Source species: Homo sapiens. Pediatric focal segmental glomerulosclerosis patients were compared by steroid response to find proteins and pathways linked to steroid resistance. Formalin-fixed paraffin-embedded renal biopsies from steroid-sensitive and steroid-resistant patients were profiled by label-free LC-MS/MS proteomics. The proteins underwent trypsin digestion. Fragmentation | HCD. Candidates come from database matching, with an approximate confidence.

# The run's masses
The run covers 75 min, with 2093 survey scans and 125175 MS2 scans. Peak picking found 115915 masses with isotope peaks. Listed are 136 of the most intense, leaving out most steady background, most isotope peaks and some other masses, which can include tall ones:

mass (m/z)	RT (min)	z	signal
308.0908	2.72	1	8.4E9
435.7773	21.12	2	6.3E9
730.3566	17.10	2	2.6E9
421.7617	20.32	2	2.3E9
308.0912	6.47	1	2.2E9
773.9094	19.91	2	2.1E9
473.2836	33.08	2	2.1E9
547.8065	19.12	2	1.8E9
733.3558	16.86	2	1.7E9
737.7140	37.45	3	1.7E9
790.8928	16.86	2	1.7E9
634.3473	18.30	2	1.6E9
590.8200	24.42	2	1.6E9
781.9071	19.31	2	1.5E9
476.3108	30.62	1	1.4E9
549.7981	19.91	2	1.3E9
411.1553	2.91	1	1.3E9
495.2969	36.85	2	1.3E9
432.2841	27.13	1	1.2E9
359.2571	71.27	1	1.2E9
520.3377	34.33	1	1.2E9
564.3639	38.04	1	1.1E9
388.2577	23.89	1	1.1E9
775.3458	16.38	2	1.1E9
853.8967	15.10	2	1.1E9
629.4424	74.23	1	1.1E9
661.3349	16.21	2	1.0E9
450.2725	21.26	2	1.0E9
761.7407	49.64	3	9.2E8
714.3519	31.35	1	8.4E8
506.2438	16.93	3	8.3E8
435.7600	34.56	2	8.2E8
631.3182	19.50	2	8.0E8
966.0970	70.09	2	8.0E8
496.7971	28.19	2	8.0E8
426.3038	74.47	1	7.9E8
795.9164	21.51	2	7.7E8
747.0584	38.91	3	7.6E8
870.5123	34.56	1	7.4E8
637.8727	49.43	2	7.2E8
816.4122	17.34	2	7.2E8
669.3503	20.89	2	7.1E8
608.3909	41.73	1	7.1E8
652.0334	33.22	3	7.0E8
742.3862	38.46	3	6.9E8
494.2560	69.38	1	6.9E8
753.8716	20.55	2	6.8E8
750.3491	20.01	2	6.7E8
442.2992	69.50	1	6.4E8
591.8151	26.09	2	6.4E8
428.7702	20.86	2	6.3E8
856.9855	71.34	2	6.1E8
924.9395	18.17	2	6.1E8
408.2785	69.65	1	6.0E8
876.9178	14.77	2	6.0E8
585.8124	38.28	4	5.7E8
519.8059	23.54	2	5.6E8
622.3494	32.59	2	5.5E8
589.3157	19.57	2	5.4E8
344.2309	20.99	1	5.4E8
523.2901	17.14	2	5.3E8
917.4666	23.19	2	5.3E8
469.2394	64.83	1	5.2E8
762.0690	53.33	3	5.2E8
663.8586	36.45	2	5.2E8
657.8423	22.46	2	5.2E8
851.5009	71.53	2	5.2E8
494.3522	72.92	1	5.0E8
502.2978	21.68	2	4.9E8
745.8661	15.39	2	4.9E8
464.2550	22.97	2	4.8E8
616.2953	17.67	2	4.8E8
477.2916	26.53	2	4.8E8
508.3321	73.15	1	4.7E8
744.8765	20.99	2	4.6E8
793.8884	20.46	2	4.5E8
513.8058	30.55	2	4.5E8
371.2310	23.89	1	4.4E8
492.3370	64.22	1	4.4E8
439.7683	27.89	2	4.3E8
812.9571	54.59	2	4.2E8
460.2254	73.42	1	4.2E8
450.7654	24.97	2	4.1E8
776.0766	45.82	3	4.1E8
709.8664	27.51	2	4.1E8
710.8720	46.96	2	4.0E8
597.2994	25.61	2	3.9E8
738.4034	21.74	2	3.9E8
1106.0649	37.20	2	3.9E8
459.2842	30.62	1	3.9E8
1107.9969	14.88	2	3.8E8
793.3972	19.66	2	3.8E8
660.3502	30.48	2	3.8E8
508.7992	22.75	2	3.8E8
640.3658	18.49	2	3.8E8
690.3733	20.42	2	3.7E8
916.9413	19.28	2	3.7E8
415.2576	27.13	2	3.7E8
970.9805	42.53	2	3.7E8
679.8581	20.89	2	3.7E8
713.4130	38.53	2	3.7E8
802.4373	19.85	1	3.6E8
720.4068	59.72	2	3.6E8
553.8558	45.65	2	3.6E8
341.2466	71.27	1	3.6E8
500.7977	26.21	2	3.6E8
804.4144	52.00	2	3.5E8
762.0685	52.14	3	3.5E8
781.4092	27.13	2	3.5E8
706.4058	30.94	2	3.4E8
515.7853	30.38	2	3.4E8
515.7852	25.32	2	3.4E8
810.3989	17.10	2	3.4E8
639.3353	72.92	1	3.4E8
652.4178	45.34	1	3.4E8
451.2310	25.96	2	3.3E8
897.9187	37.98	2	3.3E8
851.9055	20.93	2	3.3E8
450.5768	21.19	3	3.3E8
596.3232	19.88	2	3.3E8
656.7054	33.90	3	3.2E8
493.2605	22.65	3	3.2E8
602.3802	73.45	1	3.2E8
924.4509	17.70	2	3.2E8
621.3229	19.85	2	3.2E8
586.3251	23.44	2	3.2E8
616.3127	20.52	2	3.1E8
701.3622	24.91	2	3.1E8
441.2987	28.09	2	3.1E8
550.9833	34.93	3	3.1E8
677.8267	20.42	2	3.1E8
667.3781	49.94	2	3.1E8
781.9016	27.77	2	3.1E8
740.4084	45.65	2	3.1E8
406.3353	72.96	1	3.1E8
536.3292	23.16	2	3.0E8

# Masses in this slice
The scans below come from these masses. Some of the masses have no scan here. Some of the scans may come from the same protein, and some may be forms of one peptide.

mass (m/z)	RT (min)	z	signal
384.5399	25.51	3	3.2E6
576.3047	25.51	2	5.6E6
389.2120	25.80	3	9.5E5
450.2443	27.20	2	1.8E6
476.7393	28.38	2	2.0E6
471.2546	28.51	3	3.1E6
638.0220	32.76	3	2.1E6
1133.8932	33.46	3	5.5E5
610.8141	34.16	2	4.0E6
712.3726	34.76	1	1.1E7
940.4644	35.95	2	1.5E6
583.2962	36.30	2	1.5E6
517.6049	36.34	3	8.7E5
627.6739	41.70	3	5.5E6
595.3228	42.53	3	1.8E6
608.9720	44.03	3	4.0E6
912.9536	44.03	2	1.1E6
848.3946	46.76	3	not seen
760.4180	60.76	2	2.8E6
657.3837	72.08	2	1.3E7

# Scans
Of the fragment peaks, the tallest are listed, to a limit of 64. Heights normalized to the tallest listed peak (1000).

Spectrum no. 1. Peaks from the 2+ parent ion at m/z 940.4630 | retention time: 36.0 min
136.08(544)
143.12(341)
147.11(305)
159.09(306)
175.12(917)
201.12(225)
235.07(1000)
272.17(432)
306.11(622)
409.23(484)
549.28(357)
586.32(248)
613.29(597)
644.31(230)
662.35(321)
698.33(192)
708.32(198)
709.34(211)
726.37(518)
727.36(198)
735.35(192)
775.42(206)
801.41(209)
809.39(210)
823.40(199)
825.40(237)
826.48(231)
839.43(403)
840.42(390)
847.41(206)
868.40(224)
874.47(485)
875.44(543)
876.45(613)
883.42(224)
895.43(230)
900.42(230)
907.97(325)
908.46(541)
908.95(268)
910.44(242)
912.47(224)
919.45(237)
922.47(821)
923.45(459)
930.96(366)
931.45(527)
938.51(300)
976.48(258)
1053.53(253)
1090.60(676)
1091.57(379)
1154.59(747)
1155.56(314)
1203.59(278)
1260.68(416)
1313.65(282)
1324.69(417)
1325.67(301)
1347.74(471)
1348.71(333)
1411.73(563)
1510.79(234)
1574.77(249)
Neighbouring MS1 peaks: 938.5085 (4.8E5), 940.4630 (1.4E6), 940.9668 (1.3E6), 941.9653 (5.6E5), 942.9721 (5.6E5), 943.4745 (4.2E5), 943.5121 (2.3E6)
Possible identities:
1. M[+15.9949]SAYSGITDVIIGM[+15.9949]PHR (prob. 0.99)
Annotation:
immonium Y 136.08
y1 175.12
b2 235.07
b3 306.11
y3 409.23
y5 613.29
y6-NH3 709.34
y6 726.37
prec-H2O++ 931.45
y8 938.51
y10-CH4SO 1090.60
y10 1154.59
y12 1324.69
y13-CH4SO 1347.74
y13 1411.73
y14 1574.77

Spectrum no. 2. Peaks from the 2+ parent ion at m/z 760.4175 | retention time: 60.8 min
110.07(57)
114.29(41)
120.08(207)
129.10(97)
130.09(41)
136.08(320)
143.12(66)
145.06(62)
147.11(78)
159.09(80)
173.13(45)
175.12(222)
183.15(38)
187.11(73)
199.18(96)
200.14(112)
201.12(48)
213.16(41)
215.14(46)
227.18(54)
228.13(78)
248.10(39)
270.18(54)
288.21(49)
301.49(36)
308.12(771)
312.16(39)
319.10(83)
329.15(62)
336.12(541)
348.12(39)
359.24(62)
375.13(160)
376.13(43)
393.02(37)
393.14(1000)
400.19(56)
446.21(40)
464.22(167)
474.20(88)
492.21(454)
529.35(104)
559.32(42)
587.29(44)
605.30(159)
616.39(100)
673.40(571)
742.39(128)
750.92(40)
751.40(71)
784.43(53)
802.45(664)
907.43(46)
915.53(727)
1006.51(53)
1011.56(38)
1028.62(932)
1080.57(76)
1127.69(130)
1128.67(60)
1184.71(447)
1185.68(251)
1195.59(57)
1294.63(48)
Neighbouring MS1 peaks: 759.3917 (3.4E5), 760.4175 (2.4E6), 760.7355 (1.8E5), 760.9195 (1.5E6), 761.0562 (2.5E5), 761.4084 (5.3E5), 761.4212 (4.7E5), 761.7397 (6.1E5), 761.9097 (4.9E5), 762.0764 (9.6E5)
Possible identities:
1. [+57.0215]-DYGVLLEGSGLALR (prob. 0.40)
2. D[+57.0215]YGVLLEGSGLALR (prob. 0.20)
The fragments leave the site open.
Annotation, taking the likeliest candidate:
immonium Y 136.08
a1 145.06
y1 175.12
internal LL-CO 199.18
internal VL 213.16
internal LL 227.18
internal GVL 270.18
y2 288.21
a2 308.12
b2 336.12
b3-H2O 375.13
b3 393.14
a4 464.22
b4-H2O 474.20
b4 492.21
y5 529.35
b5 605.30
y7 673.40
prec-H2O++ 751.40
y8-H2O 784.43
y8 802.45
y9 915.53
y10 1028.62
y11 1127.69
y12 1184.71

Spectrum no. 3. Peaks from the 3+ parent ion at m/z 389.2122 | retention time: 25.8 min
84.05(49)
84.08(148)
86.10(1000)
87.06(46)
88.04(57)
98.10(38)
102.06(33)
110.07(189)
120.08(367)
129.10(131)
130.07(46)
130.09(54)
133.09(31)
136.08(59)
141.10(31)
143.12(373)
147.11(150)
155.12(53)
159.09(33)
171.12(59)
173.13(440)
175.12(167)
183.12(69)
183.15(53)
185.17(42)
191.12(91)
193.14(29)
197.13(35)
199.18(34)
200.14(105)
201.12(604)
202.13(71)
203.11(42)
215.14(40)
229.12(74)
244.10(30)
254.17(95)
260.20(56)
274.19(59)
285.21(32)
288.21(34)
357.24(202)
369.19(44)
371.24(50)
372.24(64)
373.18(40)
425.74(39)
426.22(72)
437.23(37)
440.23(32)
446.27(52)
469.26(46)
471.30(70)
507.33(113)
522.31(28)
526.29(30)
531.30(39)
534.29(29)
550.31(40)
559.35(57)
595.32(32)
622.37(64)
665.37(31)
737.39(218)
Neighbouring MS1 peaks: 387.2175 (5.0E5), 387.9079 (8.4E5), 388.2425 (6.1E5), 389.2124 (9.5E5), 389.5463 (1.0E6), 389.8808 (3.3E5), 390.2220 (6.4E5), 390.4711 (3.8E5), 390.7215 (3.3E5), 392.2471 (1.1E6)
Possible identities:
1. DLSLDDFK[+28.0313]GK (prob. 0.85)
Annotation:
immonium K-NH3 84.08
immonium L/I 86.10
a1 88.04
immonium F 120.08
y1-H2O 129.10
y1-NH3 130.09
y1 147.11
a2 201.12
b2 229.12
y4++ 254.17
y6++ 369.19
y7++ 425.74
y8++ 469.26
y4 507.33
y5 622.37
y6 737.39

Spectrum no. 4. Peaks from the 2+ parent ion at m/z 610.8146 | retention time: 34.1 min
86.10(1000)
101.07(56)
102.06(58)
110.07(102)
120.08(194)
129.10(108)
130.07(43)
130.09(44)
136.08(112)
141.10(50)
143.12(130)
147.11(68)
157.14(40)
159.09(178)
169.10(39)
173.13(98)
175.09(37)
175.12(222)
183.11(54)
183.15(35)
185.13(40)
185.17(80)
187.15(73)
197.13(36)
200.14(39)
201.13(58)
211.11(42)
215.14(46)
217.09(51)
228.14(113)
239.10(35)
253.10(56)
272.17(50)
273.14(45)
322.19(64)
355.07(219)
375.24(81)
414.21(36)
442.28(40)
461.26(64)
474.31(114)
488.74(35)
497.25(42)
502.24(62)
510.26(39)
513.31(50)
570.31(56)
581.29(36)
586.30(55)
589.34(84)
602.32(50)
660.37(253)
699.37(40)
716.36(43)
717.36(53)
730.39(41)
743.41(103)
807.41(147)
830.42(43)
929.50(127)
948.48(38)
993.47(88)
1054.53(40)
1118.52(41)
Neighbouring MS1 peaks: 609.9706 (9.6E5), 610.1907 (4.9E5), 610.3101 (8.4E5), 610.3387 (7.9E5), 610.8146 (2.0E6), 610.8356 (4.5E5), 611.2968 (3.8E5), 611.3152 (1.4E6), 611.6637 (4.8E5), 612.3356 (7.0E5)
Possible identities:
1. INWM[+15.9949]ADVSLR (prob. 0.99)
Annotation:
immonium L/I 86.10
immonium W 159.09
internal SL-CO 173.13
y1 175.12
internal SL-H2O 183.11
a2 200.14
internal SL 201.13
b2-NH3 211.11
b2 228.14
y3 375.24
b3 414.21
y4 474.31
y8-NH3++ 488.74
y8++ 497.25
y5 589.34
y6 660.37
y7-CH4SO 743.41
y7 807.41
y8-CH4SO 929.50
y8 993.47

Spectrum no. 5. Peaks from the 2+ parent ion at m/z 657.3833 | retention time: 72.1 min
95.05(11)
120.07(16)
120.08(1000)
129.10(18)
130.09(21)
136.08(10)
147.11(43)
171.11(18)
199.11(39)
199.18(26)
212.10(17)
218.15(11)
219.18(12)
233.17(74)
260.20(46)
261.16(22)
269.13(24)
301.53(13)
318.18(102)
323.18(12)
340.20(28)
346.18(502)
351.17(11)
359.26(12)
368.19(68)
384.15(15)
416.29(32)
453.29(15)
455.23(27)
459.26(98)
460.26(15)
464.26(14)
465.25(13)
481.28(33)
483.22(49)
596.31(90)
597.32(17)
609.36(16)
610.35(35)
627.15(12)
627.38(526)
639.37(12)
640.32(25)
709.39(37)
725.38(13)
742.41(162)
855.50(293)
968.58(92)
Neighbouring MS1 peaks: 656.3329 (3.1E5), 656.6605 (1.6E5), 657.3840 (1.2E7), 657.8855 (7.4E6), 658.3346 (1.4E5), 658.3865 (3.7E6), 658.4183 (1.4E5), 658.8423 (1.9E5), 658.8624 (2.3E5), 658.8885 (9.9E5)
Possible identities:
1. [+27.9949]-GLFIIDPNGVIK (prob. 0.90)
Annotation:
immonium F 120.08
y1-H2O 129.10
y1-NH3 130.09
y1 147.11
a2 171.11
b2 199.11
internal PN 212.10
internal LF-CO 233.17
y2 260.20
internal LF 261.16
internal PNG 269.13
a3 318.18
b3 346.18
y3 359.26
internal PNGV 368.19
internal DPNG 384.15
y4 416.29
b4 459.26
internal PNGVI 481.28
y6-NH3 610.35
y6 627.38
y7-NH3 725.38
y7 742.41
y8 855.50
y9 968.58

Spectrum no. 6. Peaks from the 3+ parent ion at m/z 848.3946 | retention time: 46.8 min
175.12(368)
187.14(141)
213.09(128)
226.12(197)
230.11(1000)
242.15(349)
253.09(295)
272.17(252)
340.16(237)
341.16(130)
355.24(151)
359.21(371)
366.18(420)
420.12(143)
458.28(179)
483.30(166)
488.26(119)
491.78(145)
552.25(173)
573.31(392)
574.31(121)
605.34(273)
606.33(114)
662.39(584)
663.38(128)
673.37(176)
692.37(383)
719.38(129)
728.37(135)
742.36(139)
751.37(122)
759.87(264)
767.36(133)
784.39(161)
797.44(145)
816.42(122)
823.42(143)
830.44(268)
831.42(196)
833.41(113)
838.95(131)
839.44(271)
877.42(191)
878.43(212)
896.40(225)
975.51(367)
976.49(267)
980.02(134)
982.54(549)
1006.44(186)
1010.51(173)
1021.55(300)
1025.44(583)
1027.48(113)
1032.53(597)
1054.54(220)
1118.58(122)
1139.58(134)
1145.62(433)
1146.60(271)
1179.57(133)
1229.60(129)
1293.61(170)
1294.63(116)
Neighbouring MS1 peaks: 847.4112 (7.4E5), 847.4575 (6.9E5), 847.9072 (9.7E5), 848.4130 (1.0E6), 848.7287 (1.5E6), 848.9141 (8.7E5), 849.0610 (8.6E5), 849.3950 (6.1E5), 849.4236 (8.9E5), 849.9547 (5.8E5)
Possible identities:
1. DHIWSQEEPQNM[+15.9949]GPWSFVSPR (prob. 0.99)
Annotation:
y1 175.12
b2 253.09
y2 272.17
internal PQN 340.16
internal GPW 341.16
y3 359.21
b3 366.18
y4 458.28
y8++ 488.26
b4 552.25
y5 605.34
y6 692.37
y13++ 759.87
b6 767.36
b7 896.40
y8 975.51
b8 1025.44
y9 1032.53
y10 1179.57
y11 1293.61

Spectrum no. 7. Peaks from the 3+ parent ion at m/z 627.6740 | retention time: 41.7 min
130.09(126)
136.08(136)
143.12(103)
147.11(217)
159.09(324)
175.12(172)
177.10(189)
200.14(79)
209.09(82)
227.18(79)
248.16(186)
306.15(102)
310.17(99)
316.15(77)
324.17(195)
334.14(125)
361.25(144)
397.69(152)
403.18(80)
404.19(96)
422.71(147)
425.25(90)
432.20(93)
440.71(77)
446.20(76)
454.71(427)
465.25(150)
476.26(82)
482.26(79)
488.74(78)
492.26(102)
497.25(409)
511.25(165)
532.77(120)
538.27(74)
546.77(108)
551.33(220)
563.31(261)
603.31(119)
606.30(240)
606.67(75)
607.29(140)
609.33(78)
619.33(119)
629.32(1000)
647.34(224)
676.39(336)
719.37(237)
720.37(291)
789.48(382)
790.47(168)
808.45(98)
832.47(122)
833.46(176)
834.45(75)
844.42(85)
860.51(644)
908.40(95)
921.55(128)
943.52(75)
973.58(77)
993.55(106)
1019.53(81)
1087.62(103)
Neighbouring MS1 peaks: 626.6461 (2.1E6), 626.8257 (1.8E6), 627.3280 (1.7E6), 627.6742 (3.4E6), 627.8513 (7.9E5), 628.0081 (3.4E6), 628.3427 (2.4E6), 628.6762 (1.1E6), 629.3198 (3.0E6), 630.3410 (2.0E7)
Possible identities:
1. KN[-17.0265]GGLGHM[+15.9949]NIALLSDLTK (prob. 0.75)
Annotation:
y1-NH3 130.09
y1 147.11
b2-NH3 209.09
internal LL 227.18
y2 248.16
b7++ 324.17
y3 361.25
b8++ 397.69
b9-NH3++ 446.20
b9++ 454.71
y4 476.26
b6-H2O 492.26
b10++ 511.25
b11++ 546.77
y5 563.31
b12++ 603.31
y11-NH3++ 609.33
b7-H2O 629.32
b7 647.34
y6 676.39
y7 789.48
y8 860.51
b9 908.40
y9 973.58
y10 1087.62

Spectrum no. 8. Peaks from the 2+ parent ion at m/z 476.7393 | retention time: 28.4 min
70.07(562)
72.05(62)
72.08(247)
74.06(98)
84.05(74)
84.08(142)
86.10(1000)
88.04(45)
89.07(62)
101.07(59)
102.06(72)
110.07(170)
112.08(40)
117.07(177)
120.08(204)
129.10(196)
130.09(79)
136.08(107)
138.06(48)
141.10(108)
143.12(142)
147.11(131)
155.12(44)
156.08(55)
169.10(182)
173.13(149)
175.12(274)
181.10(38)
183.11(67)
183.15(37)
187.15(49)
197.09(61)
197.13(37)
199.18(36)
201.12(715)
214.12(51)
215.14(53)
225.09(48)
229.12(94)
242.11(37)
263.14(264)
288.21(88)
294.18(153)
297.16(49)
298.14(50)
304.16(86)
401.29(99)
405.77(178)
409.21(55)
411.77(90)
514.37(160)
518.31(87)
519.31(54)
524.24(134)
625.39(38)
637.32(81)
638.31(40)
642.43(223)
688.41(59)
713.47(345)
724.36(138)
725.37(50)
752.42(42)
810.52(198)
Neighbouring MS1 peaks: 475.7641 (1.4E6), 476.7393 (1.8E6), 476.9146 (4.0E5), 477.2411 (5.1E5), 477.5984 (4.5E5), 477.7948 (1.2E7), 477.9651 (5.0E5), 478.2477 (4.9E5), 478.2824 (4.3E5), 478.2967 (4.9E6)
Against scan 3, the neutral mass is about 213.15 Da lighter. Shared peaks include that scan's b2 and y1. Moved by the same mass: scan 3's y4 to 294.18 (y2 here), y5 to 409.21 (y3 here), y6 to 524.24 (y4 here).
Possible identities:
1. DLSLDDFK (prob. 0.99)
Annotation:
immonium K-NH3 84.08
immonium L/I 86.10
a1 88.04
immonium F 120.08
y1-H2O 129.10
y1-NH3 130.09
y1 147.11
a2 201.12
b2 229.12
y2 294.18
b3-H2O 298.14
y3 409.21
y4 524.24
y5 637.32
y6 724.36

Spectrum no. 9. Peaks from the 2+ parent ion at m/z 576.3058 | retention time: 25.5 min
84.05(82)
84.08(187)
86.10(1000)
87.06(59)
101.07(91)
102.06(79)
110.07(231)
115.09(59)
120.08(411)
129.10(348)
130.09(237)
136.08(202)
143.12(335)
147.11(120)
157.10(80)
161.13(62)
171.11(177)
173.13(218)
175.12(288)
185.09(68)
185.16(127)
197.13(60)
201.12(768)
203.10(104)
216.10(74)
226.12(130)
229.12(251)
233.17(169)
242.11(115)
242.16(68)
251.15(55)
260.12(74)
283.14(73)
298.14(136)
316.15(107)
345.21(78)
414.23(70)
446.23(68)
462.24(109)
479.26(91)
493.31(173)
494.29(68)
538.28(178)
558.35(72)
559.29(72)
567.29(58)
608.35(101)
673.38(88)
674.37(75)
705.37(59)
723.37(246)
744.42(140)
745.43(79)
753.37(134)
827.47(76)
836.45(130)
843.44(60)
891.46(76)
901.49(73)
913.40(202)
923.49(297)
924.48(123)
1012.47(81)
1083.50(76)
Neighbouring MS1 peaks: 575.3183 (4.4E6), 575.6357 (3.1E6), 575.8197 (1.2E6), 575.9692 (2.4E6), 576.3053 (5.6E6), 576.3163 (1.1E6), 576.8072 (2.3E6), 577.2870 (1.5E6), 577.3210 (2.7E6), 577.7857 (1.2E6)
Compared with scan 3, this peptide measures about 14.02 Da lighter. Recurring here: that scan's b2 and y1. Shifted by that mass, divided by the ion's charge: scan 3's y4 to 493.31, y5 to 608.35, y6 to 723.37, y8++ to 462.24.
Possible identities:
1. DLSLDDFK[+14.0157]GK (prob. 0.85)
Annotation:
immonium K-NH3 84.08
immonium L/I 86.10
immonium F 120.08
y1-H2O 129.10
y1-NH3 130.09
y1 147.11
a2 201.12
b2 229.12
b3-H2O 298.14
b3 316.15
y8++ 462.24
y4 493.31
prec-H2O++ 567.29
y5 608.35
y6-H2O 705.37
y6 723.37
y7 836.45
y8 923.49

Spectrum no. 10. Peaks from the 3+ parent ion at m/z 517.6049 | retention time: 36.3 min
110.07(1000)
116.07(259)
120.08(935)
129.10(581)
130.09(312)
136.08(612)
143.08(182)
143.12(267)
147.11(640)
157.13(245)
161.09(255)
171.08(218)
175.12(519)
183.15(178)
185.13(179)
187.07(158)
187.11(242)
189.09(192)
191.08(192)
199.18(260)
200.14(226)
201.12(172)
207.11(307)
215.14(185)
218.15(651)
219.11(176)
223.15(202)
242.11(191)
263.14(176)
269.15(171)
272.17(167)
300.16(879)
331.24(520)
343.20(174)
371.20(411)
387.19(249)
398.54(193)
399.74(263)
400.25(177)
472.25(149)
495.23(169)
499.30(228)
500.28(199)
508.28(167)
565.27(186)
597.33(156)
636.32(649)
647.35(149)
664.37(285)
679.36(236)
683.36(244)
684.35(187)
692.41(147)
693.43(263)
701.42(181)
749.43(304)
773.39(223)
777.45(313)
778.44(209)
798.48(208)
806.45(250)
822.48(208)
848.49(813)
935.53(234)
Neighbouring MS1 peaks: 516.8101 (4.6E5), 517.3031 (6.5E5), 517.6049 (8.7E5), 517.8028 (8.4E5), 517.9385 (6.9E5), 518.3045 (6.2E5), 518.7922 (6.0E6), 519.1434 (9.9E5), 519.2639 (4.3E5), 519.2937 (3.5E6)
Possible identities:
1. [-17.0265]-QFVHLAVHAENFR (prob. 0.99)
Annotation:
immonium H 110.07
immonium F 120.08
y1 175.12
y6++ 387.19
y8++ 472.25
b4 495.23
y4 565.27
y5 636.32
b6 679.36
b7 778.44

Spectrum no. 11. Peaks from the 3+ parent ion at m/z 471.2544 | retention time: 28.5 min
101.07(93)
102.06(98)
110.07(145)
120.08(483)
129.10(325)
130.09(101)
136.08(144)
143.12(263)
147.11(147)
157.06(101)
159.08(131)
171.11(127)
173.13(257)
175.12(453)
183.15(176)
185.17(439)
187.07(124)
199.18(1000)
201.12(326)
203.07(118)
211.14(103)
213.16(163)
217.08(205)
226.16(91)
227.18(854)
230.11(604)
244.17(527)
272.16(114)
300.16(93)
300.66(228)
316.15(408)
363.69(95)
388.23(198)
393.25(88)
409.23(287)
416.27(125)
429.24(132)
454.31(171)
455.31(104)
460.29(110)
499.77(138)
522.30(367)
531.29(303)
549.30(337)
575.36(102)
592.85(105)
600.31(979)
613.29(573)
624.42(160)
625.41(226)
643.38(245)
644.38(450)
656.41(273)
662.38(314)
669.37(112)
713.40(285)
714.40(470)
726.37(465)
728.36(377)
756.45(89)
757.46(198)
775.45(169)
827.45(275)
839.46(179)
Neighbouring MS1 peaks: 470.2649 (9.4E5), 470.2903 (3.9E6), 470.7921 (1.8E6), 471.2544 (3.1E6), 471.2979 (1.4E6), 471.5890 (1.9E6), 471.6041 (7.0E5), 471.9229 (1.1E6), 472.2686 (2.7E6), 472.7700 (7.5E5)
Against scan 1, the neutral mass is about 468.17 Da lighter. The peaks in common include scan 1's y1, y3, y5 and y6.
Possible identities:
1. SGITDVIIGM[+15.9949]PHR (prob. 0.75)
Annotation:
immonium H 110.07
y1 175.12
y6++ 363.69
y3 409.23
y5-CH4SO 549.30
y5 613.29
y6-CH4SO 662.38
y6 726.37
y7 839.46

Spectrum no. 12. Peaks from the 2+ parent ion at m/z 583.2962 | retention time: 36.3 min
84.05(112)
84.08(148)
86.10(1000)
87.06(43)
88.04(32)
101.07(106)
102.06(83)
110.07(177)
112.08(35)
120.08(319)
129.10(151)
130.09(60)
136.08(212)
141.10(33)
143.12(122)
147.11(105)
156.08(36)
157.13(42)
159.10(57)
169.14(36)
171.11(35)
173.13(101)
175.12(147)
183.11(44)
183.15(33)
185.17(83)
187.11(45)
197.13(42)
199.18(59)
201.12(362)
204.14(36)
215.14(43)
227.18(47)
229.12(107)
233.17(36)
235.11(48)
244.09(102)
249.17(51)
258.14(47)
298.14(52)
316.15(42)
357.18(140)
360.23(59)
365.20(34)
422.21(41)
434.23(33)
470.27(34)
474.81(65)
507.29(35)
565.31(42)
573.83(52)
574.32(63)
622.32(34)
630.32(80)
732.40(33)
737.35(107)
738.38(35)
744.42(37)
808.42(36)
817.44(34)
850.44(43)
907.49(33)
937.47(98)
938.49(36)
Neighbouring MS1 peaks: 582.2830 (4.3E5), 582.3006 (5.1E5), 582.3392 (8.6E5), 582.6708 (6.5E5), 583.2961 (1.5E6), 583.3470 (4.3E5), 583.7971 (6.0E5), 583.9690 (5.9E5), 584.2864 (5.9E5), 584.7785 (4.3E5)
Relative to scan 9, the neutral mass is about 13.98 Da heavier. Recurring here: scan 9's b2, b3 and y1. Moved by the same mass: that scan's y4 to 507.29, y5 to 622.32, y6 to 737.35, y7 to 850.44, y8 to 937.47.
Possible identities:
1. DLSLDDFK[+27.9949]GK (prob. 0.90)
Annotation:
immonium K-NH3 84.08
immonium L/I 86.10
a1 88.04
immonium F 120.08
y1-H2O 129.10
y1-NH3 130.09
y1 147.11
y2-NH3 187.11
a2 201.12
y2 204.14
b2 229.12
b3-H2O 298.14
b3 316.15
y3 360.23
y4 507.29
y5 622.32
y6 737.35
y7 850.44
y8 937.47

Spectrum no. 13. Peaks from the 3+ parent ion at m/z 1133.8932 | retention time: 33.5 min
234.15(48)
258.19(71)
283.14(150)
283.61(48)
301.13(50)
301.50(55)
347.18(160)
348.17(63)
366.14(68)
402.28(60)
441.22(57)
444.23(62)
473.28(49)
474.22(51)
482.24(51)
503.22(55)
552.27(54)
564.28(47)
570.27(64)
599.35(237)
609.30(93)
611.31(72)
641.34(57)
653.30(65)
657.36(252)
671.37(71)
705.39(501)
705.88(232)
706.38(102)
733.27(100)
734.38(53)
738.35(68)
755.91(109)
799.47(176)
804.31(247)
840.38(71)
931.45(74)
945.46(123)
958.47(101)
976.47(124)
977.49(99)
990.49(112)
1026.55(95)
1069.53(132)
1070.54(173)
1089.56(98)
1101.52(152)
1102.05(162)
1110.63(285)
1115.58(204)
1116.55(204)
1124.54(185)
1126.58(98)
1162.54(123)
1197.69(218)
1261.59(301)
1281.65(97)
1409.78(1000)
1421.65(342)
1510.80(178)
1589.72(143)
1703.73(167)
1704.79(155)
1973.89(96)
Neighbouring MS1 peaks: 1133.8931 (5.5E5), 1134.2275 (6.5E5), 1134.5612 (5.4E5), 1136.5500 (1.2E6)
Possible identities:
1. AFQYVETHGEVC[+57.0215]PANWTPDSPTIK[+14.0157]PSPAASK (prob. 0.40)
Annotation:
y2 234.15
internal PAN 283.14
b3 347.18
y5 473.28
internal PANWT 570.27
y12++ 599.35
b5 609.30
internal PDSPTI 611.31
y7 657.36
y14++ 705.39
b6 738.35
y15++ 755.91
y8 799.47
b8 976.47
b10 1162.54
y12 1197.69
b11 1261.59
y14 1409.78
b12 1421.65
y15 1510.80
b14 1589.72
b15 1703.73
b17-NH3 1973.89

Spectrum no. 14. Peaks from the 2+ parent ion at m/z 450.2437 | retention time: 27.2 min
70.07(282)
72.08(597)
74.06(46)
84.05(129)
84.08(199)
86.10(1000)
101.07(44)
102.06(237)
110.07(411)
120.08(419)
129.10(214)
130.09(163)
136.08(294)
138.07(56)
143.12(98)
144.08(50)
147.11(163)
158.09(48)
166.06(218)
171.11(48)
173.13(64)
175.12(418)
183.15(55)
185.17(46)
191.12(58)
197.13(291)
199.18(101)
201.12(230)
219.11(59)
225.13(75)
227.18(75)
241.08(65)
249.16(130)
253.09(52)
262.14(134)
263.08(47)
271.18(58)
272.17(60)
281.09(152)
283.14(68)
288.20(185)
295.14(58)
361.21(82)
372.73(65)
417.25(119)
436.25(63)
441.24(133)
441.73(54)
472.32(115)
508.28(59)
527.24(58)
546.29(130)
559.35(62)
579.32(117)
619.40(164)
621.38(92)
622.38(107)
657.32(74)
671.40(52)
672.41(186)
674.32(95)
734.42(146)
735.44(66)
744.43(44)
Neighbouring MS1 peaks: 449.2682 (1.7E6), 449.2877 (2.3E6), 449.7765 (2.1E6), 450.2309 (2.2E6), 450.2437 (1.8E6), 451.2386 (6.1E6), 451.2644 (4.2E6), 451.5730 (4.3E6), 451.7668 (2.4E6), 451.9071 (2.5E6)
Possible identities:
1. [+27.9949]-HDFAIIR (prob. 0.90)
Annotation:
immonium L/I 86.10
immonium H 110.07
immonium F 120.08
a1 138.07
y1-NH3 158.09
b1 166.06
y1 175.12
b2-H2O 263.08
y2-NH3 271.18
b2 281.09
y2 288.20
prec-H2O++ 441.24
prec-NH3++ 441.73
y5 619.40
y6 734.42

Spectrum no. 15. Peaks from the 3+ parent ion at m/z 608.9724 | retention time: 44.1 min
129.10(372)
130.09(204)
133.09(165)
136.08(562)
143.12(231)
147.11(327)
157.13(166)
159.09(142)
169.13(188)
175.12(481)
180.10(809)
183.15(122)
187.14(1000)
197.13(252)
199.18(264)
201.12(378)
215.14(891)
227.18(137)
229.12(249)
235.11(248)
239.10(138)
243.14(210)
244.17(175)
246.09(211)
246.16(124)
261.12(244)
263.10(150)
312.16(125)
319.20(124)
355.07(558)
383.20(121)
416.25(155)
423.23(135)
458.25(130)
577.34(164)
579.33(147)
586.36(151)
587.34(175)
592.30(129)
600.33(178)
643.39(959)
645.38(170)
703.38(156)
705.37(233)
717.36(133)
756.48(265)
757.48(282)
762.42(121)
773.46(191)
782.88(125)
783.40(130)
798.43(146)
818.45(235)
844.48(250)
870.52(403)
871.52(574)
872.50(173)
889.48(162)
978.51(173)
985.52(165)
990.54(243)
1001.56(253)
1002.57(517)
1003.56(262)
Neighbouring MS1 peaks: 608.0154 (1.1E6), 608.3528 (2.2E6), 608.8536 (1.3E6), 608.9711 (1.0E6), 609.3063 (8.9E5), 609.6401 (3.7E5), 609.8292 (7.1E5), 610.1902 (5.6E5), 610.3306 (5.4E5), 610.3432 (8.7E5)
Possible identities:
1. LM[+15.9949]LESQEFDHFLATK (prob. 0.90)
Annotation:
y1-H2O 129.10
y1-NH3 130.09
y1 147.11
b2-CH4SO 197.13
b2 261.12
y3 319.20
y13++ 782.88
y8 978.51

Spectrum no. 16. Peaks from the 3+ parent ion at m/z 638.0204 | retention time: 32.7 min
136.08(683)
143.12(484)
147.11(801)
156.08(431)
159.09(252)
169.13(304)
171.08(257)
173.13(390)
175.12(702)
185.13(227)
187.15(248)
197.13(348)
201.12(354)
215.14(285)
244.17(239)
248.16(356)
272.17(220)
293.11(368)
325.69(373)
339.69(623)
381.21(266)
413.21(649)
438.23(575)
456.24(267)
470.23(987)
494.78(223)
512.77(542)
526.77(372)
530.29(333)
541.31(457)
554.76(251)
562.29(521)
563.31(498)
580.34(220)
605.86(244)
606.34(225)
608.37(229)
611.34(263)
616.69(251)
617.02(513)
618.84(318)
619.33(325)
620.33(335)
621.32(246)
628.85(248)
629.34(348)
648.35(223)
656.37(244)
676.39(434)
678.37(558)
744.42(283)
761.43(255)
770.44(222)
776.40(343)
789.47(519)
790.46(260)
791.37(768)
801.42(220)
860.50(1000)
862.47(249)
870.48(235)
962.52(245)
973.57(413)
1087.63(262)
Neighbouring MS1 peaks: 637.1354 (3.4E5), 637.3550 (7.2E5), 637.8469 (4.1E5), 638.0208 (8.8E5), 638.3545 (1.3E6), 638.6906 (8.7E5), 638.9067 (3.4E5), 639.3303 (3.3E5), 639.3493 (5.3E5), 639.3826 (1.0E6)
Possible identities:
1. K[+14.0157]NGGLGHM[+15.9949]NIALLSDLTK (prob. 0.90)
Annotation:
y1 147.11
y2 248.16
b7++ 339.69
b8++ 413.21
b9++ 470.23
b10++ 526.77
b6 541.31
b11++ 562.29
y5 563.31
prec-CH4SO+++ 616.69
prec-CH4SO+++ isotope 617.02
b12++ 618.84
y6 676.39
b7 678.37
b15++ 776.40
y7 789.47
y8 860.50
y10 1087.63

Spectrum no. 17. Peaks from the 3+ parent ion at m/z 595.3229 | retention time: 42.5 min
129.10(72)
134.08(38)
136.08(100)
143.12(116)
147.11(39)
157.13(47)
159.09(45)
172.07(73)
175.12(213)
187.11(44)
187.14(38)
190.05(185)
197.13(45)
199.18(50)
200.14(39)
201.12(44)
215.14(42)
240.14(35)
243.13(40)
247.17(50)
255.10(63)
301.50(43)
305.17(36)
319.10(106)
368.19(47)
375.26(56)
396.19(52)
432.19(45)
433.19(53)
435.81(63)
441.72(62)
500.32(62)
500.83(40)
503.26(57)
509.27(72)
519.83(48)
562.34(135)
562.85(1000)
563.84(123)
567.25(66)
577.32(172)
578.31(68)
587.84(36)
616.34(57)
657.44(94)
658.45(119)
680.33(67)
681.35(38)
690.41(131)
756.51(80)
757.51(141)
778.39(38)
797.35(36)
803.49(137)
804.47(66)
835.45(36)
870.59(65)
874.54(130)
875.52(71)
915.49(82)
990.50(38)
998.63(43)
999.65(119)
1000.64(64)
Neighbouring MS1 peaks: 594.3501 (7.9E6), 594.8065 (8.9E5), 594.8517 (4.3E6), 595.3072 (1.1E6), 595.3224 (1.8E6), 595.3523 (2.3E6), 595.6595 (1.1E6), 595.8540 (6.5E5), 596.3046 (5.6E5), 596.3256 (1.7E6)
Possible identities: no confident match

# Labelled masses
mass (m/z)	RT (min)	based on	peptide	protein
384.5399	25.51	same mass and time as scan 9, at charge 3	DLSLDDFK[+14.0157]GK	PRDX3
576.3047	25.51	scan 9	DLSLDDFK[+14.0157]GK	PRDX3
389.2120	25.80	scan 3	DLSLDDFK[+28.0313]GK	PRDX3
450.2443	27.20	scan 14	[+27.9949]-HDFAIIR	DHTKD1
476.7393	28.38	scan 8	DLSLDDFK	PRDX3
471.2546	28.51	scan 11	SGITDVIIGM[+15.9949]PHR (uncertain)	DHTKD1, if the peptide is right
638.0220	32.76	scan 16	K[+14.0157]NGGLGHM[+15.9949]NIALLSDLTK	PRDX3
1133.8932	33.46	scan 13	AFQYVETHGEVC[+57.0215]PANWTPDSPTIK[+14.0157]PSPAASK (only a guess)	PRDX3, if the peptide is right
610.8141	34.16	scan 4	INWM[+15.9949]ADVSLR	MLYCD
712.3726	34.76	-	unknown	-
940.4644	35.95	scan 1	M[+15.9949]SAYSGITDVIIGM[+15.9949]PHR	DHTKD1
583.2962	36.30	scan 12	DLSLDDFK[+27.9949]GK	PRDX3
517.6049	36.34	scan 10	[-17.0265]-QFVHLAVHAENFR	TBC1D24
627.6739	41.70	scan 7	KN[-17.0265]GGLGHM[+15.9949]NIALLSDLTK (uncertain)	PRDX3, if the peptide is right
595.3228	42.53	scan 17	unknown	-
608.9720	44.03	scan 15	LM[+15.9949]LESQEFDHFLATK	DHTKD1
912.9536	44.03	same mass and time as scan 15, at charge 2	LM[+15.9949]LESQEFDHFLATK	DHTKD1
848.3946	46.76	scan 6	DHIWSQEEPQNM[+15.9949]GPWSFVSPR	DHTKD1
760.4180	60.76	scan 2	[+57.0215]-DYGVLLEGSGLALR (only a guess)	PRDX3, if the peptide is right
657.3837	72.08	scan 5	[+27.9949]-GLFIIDPNGVIK	PRDX3

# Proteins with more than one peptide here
- Scans 1, 6, 14 and 15: 4 peptides of 2-oxoadipate dehydrogenase complex component E1 (DHTKD1, Q96HY7). These scans cover residues 169-183, 208-224, 828-834 and 858-878 of its 919 residues. Scan 11 may belong here too.
- Scans 3, 5, 8, 9, 12 and 16: 4 peptides of Thioredoxin-dependent peroxide reductase, mitochondrial (PRDX3, P30048). These scans cover residues 84-93, 149-166 and 185-196 of its 256 residues. Scans 2, 7 and 13 may belong here too.